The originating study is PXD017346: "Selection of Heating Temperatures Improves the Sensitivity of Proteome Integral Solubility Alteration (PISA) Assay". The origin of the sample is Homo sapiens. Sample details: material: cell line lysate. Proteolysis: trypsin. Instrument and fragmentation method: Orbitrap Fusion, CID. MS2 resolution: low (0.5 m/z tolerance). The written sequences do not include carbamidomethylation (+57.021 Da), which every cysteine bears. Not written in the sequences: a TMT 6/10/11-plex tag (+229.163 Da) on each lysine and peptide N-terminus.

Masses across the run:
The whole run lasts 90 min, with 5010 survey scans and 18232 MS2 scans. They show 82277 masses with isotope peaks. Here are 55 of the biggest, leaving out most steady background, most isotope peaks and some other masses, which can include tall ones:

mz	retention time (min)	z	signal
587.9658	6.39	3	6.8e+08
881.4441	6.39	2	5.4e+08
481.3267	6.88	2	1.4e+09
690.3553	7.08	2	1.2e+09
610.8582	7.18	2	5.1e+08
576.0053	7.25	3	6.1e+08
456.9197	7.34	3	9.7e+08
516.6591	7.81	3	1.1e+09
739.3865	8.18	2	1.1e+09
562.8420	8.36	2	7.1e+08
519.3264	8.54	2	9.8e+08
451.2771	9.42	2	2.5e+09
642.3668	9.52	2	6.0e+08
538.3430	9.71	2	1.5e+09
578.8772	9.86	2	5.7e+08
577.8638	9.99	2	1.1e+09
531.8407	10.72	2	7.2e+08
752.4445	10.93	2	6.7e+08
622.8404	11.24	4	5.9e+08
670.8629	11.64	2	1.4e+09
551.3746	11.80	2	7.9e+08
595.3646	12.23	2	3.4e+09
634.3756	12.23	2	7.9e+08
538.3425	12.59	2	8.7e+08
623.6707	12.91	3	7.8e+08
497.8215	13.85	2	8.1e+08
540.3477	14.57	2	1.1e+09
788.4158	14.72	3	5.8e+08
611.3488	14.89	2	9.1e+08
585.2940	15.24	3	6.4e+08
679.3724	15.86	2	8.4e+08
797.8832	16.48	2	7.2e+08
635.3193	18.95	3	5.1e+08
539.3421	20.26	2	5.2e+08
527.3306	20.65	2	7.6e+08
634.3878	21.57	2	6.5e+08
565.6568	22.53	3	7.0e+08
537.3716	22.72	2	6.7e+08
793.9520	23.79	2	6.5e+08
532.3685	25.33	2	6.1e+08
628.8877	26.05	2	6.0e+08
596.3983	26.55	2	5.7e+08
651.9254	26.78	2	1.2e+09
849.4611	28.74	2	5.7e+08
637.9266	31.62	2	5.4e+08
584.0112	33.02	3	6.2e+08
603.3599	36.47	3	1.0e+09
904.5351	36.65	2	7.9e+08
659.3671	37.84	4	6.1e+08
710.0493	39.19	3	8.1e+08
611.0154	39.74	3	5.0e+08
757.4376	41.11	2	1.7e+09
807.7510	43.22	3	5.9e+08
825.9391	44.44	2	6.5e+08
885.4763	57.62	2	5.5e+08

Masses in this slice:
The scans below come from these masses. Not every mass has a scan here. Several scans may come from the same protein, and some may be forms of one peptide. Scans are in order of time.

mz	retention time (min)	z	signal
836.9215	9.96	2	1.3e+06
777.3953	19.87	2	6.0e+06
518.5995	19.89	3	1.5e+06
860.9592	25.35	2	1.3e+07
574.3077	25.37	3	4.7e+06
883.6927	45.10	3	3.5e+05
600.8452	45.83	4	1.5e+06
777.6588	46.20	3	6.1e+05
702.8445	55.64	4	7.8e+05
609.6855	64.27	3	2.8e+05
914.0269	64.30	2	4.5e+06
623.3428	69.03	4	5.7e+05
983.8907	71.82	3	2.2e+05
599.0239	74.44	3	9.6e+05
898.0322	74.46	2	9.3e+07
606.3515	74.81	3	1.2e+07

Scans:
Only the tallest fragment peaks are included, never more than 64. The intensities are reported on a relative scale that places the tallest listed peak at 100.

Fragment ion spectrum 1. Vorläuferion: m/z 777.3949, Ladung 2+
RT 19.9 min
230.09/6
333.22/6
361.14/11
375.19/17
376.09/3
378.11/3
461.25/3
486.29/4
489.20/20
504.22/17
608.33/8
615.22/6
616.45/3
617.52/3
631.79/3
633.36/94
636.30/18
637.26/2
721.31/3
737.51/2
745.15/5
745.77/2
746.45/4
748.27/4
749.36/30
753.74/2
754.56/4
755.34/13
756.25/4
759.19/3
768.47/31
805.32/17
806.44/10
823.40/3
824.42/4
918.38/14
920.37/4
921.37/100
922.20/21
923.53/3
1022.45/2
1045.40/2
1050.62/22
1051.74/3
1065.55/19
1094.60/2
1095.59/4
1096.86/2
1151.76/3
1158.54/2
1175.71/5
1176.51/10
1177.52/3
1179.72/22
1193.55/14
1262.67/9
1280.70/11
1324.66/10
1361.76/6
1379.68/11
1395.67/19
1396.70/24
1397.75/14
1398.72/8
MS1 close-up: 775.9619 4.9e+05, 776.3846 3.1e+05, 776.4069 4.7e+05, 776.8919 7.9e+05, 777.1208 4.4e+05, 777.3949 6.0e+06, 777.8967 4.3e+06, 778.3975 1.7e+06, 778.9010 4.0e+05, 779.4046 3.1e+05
Peak identities:
* 375.19 = y3 +TVR
* 504.22 = y4 +E
* 633.36 = y5 +E
* 748.27 = y6 +D
* 805.32 = y7 +G
* 918.38 = y8 +L
* 1065.55 = y9 +F
* 1193.55 = y10 +Q
* 361.14 = b1 +M
* 489.20 = b2 +Q
* 636.30 = b3 +F
* 749.36 = b4 +L
* 806.44 = b5 +G
* 921.37 = b6 +D
* 1050.62 = b7 +E
* 1179.72 = b8 +E
* 1280.70 = b9 +T
* 1379.68 = b10 +V
* 486.29 = y4-H2O
* 615.22 = y5-H2O
* 1176.51 = y10-NH3
* 1262.67 = b9-H2O
* 1361.76 = b10-H2O
* 333.22 = a1
* 461.25 = a2
* 608.33 = a3
* 721.31 = a4
* 1022.45 = a7
* 768.47 = prec-H2O^2+
* 376.09 = y3 iso1
* 637.26 = b3 iso1
* 922.20 = b6 iso1
* 1051.74 = b7 iso1
* 1177.52 = y10-NH3 iso1
Top hit: MQFLGDEETVR
Match confidence: 99%
Competing matches: -

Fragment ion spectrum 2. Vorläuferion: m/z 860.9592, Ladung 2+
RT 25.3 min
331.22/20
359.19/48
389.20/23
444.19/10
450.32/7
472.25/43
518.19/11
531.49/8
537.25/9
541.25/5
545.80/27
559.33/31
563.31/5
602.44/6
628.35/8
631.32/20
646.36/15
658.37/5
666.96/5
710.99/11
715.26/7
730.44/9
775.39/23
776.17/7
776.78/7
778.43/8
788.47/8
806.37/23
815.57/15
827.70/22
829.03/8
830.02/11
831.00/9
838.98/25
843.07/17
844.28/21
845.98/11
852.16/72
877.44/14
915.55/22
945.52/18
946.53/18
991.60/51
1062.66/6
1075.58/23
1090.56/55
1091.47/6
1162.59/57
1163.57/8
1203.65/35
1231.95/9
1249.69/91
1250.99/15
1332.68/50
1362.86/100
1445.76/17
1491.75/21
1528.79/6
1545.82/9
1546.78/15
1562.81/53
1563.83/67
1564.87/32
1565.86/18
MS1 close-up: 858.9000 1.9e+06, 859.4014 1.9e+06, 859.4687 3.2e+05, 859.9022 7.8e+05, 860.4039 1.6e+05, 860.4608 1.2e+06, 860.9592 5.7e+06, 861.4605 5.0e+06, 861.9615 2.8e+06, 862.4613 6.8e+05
Peak identities:
* 389.20 = y3 +LTR
* 518.19 = y4 +E
* 631.32 = y5 +L
* 730.44 = y6 +V
* 915.55 = y8 +AN
* 1075.58 = y9 +C
* 1162.59 = y10 +S
* 1249.69 = y11 +S
* 1362.86 = y12 +L
* 359.19 = b1 +E
* 472.25 = b2 +L
* 559.33 = b3 +S
* 646.36 = b4 +S
* 806.37 = b5 +C
* 877.44 = b6 +A
* 991.60 = b7 +N
* 1090.56 = b8 +V
* 1203.65 = b9 +L
* 1332.68 = b10 +E
* 1445.76 = b11 +L
* 1546.78 = b12 +T
* 541.25 = b3-H2O
* 628.35 = b4-H2O
* 788.47 = b5-H2O
* 1528.79 = b12-H2O
* 331.22 = a1
* 444.19 = a2
* 778.43 = a5
* 1062.66 = a8
* 852.16 = prec-H2O^2+
* 1091.47 = b8 iso1
* 1163.57 = y10 iso1
Top hit: ELSSCANVLELTR
Match confidence: 99%
Competing matches: -

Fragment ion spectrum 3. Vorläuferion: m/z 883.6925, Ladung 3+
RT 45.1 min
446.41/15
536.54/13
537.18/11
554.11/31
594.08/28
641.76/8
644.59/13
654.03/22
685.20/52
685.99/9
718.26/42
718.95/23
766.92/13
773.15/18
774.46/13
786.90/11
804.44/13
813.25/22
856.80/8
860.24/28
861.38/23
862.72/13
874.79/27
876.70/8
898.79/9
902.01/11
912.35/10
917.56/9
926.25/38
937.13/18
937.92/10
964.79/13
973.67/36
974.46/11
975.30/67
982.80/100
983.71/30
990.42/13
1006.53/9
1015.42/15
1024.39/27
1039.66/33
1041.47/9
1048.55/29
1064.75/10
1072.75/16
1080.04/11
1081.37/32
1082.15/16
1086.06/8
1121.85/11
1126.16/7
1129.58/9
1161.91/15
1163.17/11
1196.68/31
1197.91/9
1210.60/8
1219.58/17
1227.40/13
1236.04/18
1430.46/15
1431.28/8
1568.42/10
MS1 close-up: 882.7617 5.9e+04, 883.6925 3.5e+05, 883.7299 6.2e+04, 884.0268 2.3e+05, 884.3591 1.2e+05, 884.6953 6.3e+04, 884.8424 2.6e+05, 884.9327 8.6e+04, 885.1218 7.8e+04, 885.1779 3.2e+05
Peak identities:
* 554.11 = y5
* 685.20 = y6 +M
* 1024.39 = y9 +PEI
* 1081.37 = y10 +G
* 1196.68 = y11 +D
* 1430.46 = y13 +SF
* 773.15 = b5
* 860.24 = b6 +S
* 975.30 = b7 +D
* 1219.58 = b9 +PF
* 813.25 = b13^2+
* 926.25 = b15^2+ +PE
* 982.80 = b16^2+ +I
* 1048.55 = b17^2+ +M
* 1236.04 = b21^2+
* 718.26 = b11-H2O^2+
* 804.44 = b13-H2O^2+
* 917.56 = b15-H2O^2+
* 1039.66 = b17-H2O^2+
* 1431.28 = y13 iso1
Top hit: SEPDDSDPFSFDGPEIMGCTGC
Match confidence: 99%
Competing matches: -

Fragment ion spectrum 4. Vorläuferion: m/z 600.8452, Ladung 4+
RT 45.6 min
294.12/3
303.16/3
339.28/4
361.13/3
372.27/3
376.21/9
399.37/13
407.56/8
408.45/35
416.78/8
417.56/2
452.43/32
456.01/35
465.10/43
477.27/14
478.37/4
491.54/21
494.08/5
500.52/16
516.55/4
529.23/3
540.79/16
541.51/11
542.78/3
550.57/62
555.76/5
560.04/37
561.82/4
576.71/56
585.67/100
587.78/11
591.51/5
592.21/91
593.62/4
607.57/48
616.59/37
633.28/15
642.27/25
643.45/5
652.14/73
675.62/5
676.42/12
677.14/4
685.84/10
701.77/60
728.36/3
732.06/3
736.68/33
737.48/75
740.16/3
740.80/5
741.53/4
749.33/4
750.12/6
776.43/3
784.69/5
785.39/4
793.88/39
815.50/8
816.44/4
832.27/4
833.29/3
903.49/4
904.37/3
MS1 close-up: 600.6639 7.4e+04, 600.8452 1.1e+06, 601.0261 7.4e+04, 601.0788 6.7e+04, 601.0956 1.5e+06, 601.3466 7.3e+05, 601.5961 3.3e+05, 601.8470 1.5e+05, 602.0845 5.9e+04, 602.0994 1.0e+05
Peak identities:
* 376.21 = y1 +K
* 477.27 = y2 +T
* 815.50 = y5 +PLQ
* 408.45 = y5^2+
* 465.10 = y6^2+ +L
* 500.52 = y7^2+ +A
* 585.67 = y9^2+ +AV
* 642.27 = y10^2+ +L
* 685.84 = y11^2+ +S
* 361.13 = b1 +M
* 832.27 = b6
* 416.78 = b6^2+
* 903.49 = b7 +A
* 560.04 = b9^2+ +QS
* 616.59 = b10^2+ +L
* 652.14 = b11^2+ +A
* 701.77 = b12^2+ +V
* 736.68 = b13^2+ +A
* 793.88 = b14^2+ +L
* 676.42 = y11-H2O^2+
* 607.57 = b10-H2O^2+
* 478.37 = y2 iso1
* 816.44 = y5 iso1
* 833.29 = b6 iso1
Top hit: MPSESAAQSLAVALPLQTK
Match confidence: 99%
Competing matches: -

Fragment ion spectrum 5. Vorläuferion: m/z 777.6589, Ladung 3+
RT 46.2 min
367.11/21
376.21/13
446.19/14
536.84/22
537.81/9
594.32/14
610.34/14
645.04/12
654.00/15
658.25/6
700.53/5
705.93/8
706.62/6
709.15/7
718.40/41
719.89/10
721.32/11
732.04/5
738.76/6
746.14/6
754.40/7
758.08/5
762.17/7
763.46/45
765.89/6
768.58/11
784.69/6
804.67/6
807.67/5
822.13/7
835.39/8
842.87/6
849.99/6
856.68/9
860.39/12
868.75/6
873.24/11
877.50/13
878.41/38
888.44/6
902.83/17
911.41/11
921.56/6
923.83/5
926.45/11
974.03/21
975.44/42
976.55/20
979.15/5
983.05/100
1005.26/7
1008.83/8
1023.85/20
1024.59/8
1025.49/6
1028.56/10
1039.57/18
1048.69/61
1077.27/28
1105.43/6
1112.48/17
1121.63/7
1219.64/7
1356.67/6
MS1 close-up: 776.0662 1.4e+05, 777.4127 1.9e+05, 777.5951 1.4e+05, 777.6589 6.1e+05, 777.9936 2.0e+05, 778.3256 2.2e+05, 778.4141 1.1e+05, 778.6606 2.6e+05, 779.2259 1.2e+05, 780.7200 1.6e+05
Compared with scan 3, this peptide measures about 318.10 Da lighter. The peaks in common include scan 3's b6, b7, b9, b15^2+, b16^2+ and b17^2+. Shifted by that mass, divided by the ion's charge: scan 3's b13^2+ to 654.00 (b10^2+ here), b21^2+ to 1077.27 (b18^2+ here), y6 to 367.11 (y3 here), y10 to 763.46 (y7 here), y11 to 878.41 (y8 here).
Peak identities:
* 367.11 = y3 +MGC
* 763.46 = y7
* 878.41 = y8 +D
* 1112.48 = y10 +SF
* 1356.67 = y12 +PF
* 446.19 = b2 +SE
* 658.25 = b4 +PD
* 860.39 = b6 +DS
* 975.44 = b7 +D
* 536.84 = b8^2+ +P
* 1219.64 = b9 +F
* 610.34 = b9^2+
* 654.00 = b10^2+ +S
* 926.45 = b15^2+
* 983.05 = b16^2+ +I
* 1048.69 = b17^2+ +M
* 1077.27 = b18^2+ +G
* 645.04 = b10-H2O^2+
* 718.40 = b11-H2O^2+
* 974.03 = b16-H2O^2+
* 1039.57 = b17-H2O^2+
* 976.55 = b7 iso1
Top hit: SEPDDSDPFSFDGPEIMGC
Match confidence: 99%
Competing matches: -

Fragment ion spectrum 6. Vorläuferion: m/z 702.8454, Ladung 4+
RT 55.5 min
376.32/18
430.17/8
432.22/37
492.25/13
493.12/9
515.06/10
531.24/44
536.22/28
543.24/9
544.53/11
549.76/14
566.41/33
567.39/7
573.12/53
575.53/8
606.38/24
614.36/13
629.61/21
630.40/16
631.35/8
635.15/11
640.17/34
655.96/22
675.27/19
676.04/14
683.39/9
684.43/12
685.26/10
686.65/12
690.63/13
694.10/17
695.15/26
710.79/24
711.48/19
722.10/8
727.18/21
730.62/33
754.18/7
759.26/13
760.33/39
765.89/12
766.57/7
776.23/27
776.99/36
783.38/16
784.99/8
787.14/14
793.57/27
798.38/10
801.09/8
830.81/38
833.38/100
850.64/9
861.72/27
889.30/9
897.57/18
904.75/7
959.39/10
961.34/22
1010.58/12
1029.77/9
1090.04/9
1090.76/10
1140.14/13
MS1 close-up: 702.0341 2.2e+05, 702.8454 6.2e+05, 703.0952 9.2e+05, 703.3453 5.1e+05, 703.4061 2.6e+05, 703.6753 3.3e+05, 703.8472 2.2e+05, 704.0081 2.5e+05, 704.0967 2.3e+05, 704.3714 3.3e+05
Peak identities:
* 432.22 = y3 +QER
* 531.24 = y4 +V
* 759.26 = y6 +EV
* 959.39 = y8 +AE
* 573.12 = y10^2+ +GQ
* 629.61 = y11^2+ +L
* 695.15 = y12^2+ +M
* 730.62 = y13^2+ +A
* 765.89 = y14^2+ +A
* 830.81 = y15^2+ +E
* 575.53 = b8^2+
* 710.79 = b11^2+ +EAA
* 833.38 = b13^2+ +ML
* 861.72 = b14^2+ +G
* 961.34 = b16^2+ +QA
* 1090.04 = b18^2+ +EE
Top hit: NLEGEETFEAAMLGQAEEVVQER
Match confidence: 99%
Competing matches: -

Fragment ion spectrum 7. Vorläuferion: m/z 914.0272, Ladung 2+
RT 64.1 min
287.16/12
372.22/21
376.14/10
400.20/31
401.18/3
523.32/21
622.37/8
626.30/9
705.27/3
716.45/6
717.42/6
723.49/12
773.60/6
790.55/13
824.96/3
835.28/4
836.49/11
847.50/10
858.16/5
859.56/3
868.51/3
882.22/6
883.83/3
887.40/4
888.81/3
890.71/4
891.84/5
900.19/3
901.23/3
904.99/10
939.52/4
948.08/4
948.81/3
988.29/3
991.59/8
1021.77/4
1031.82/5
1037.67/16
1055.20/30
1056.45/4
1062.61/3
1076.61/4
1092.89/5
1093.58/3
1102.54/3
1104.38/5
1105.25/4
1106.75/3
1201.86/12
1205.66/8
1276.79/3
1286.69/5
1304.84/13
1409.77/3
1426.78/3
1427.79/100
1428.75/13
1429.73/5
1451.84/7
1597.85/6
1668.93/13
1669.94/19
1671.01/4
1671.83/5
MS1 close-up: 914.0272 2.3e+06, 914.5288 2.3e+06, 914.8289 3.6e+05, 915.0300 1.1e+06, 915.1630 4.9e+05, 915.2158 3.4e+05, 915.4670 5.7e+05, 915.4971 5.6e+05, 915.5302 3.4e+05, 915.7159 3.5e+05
Peak identities:
* 376.14 = y1 +K
* 523.32 = y2 +F
* 622.37 = y3 +V
* 723.49 = y4 +T
* 836.49 = y5 +L
* 1201.86 = y7 +FW(diox)
* 1427.79 = y9 +PE
* 287.16 = b1 +G
* 400.20 = b2 +I
* 626.30 = b4 +PE
* 773.60 = b5 +F
* 991.59 = b6 +W(diox)
* 1205.66 = b8 +LT
* 1304.84 = b9 +V
* 1451.84 = b10 +F
* 1037.67 = y6-NH3
* 1409.77 = y9-H2O
* 1286.69 = b9-H2O
* 372.22 = a2
* 1076.61 = a7
* 1276.79 = a9
* 904.99 = prec-H2O^2+
* 401.18 = b2 iso1
* 1428.75 = y9 iso1
Top hit: GIPEFW(diox)LTVFK
Match confidence: 90%
Competing matches: -

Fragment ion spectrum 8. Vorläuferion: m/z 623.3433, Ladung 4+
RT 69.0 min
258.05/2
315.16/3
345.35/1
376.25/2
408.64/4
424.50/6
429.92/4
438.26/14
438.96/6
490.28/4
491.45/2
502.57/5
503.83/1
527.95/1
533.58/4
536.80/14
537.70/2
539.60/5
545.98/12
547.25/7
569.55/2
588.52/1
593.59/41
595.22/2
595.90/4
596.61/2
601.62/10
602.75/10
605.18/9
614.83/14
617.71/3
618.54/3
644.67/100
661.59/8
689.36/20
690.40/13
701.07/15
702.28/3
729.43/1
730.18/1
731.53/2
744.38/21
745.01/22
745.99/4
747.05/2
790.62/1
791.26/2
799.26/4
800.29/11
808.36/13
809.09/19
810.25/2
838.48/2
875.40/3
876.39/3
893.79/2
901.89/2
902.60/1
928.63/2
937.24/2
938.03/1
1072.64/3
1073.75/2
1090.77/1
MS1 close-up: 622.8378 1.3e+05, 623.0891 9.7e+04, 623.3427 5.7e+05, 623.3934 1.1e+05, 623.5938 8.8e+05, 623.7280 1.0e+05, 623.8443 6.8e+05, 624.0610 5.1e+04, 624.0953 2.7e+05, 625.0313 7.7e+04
Peak identities:
* 744.38 = y6
* 595.90 = y10^2+
* 644.67 = y11^2+ +P
* 701.07 = y12^2+ +L
* 601.62 = y15^3+ +WQS
* 937.24 = y16^2+ +A
* 490.28 = b2 +FI
* 689.36 = b4 +QA
* 875.40 = b5 +W
* 438.26 = b5^2+
* 545.98 = b7^2+ +QS
* 1072.64 = b7-H2O
* 808.36 = y14^2+ or b12-H2O^2+
* 1073.75 = b7-H2O iso1
Top hit: FIQAWQSLPEFGITHFIAR
Match confidence: 90%
Competing matches: -

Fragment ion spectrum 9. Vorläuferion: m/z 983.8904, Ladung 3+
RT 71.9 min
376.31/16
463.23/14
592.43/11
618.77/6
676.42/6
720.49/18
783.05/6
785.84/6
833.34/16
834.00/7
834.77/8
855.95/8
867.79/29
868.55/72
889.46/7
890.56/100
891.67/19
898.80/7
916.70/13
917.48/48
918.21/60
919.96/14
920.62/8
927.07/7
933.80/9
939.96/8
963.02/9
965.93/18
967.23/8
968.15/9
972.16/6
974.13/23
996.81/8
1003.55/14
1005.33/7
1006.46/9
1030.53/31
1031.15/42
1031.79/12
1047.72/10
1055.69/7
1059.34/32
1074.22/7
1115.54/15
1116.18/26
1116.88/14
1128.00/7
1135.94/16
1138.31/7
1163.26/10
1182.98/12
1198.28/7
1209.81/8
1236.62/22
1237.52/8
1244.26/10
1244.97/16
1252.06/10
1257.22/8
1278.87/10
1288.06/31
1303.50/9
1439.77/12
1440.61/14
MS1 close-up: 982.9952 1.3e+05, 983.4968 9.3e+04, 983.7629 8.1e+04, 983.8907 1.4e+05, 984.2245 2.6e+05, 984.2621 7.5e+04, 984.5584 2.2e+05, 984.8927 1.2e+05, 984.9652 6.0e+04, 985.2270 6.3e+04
Peak identities:
* 376.31 = y1 +K
* 463.23 = y2 +S
* 592.43 = y3 +E
* 720.49 = y4 +Q
* 833.34 = y5 +I
* 890.56 = y6 +G
* 1003.55 = y7 +L
* 1236.62 = b10
* 867.79 = b15^2+
* 917.48 = b16^2+ +V
* 974.13 = b17^2+ +L
* 1030.53 = b18^2+ +L
* 1059.34 = b19^2+ +G
* 1115.54 = b20^2+ +I
* 1244.26 = b22^2+ +QE
* 1288.06 = b23^2+ +S
* 891.67 = y6 iso1
* 1237.52 = b10 iso1
Top hit: FLGATTDTTVLEANAVLLGIQESK
Match confidence: 90%
Competing matches: -

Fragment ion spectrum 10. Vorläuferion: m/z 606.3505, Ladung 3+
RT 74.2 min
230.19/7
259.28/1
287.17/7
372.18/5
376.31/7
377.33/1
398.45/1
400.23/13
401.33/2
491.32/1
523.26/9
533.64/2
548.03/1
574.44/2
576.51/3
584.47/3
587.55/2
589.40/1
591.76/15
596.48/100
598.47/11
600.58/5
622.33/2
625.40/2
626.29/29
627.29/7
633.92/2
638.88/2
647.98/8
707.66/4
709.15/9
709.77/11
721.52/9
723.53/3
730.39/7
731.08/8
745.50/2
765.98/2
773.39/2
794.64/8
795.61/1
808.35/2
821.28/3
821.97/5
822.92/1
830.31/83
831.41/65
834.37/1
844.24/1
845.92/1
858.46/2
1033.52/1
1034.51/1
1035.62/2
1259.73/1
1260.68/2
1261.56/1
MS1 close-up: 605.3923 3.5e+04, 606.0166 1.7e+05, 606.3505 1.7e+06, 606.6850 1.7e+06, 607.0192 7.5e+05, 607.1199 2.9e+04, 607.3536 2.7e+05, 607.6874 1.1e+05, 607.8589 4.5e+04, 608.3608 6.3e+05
Peak identities: nothing assigned
Top hit: none found

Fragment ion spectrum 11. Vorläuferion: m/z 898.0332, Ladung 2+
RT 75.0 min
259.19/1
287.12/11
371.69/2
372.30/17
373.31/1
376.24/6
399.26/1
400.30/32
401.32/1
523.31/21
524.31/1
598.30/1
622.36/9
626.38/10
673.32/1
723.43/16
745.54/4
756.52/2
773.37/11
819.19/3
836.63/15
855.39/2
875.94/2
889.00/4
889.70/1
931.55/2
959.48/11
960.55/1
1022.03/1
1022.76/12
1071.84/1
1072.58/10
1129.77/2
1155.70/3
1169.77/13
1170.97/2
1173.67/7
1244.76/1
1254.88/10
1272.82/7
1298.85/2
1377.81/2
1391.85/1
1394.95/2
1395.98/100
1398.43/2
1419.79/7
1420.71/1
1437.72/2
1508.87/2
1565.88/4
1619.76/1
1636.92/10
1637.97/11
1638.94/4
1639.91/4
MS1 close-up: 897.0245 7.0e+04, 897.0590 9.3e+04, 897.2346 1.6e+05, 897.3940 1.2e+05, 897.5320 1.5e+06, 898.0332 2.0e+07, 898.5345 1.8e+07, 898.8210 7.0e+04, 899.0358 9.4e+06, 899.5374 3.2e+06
Against scan 7, this peptide measures about 31.99 Da lighter. Shared peaks include that scan's b2, b4, b5, y1, y2, y3, y4 and y5. Moved by the same mass: that scan's b6 to 959.48, b8 to 1173.67, b9 to 1272.82, b10 to 1419.79, y7 to 1169.77.
Peak identities:
* 376.24 = y1 +K
* 523.31 = y2 +F
* 622.36 = y3 +V
* 723.43 = y4 +T
* 836.63 = y5 +L
* 1022.76 = y6 +W
* 1169.77 = y7 +F
* 1395.98 = y9 +PE
* 287.12 = b1 +G
* 400.30 = b2 +I
* 626.38 = b4 +PE
* 773.37 = b5 +F
* 959.48 = b6 +W
* 1072.58 = b7 +L
* 1173.67 = b8 +T
* 1272.82 = b9 +V
* 1419.79 = b10 +F
* 1377.81 = y9-H2O
* 1155.70 = b8-H2O
* 259.19 = a1
* 372.30 = a2
* 745.54 = a5
* 931.55 = a6
* 889.00 = prec-H2O^2+
* 401.32 = b2 iso1
* 524.31 = y2 iso1
* 960.55 = b6 iso1
* 1420.71 = b10 iso1
Top hit: GIPEFWLTVFK
Match confidence: 99%
Competing matches: -

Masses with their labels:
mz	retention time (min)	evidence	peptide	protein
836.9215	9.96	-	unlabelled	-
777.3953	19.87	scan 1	MQFLGDEETVR	PGAM1 (or a close relative)
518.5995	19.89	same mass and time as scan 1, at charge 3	MQFLGDEETVR	PGAM1 (or a close relative)
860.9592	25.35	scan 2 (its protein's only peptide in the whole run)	ELSSCANVLELTR	TRUB1 (rests on one peptide)
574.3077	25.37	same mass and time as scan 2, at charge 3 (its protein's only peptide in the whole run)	ELSSCANVLELTR	TRUB1 (rests on one peptide)
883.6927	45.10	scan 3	SEPDDSDPFSFDGPEIMGCTGC	NAP1L1
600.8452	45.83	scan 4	MPSESAAQSLAVALPLQTK	PLRG1
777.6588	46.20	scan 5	SEPDDSDPFSFDGPEIMGC	NAP1L1
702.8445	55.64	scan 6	NLEGEETFEAAMLGQAEEVVQER	TCP1
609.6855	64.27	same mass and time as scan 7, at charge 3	GIPEFW(diox)LTVFK	NAP1L1
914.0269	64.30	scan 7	GIPEFW(diox)LTVFK	NAP1L1
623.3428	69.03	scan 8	FIQAWQSLPEFGITHFIAR	FERMT2
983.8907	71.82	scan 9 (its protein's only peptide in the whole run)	FLGATTDTTVLEANAVLLGIQESK	MRPS28 (rests on one peptide)
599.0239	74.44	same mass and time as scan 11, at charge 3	GIPEFWLTVFK	NAP1L1
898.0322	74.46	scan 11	GIPEFWLTVFK	NAP1L1
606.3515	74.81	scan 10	unlabelled	-

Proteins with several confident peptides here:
- Scans 3, 5, 7 and 11: 3 peptides of Nucleosome assembly protein 1-like 1 (NAP1L1, P55209). These scans cover residues 166-176 and 237-258 of its 391 residues.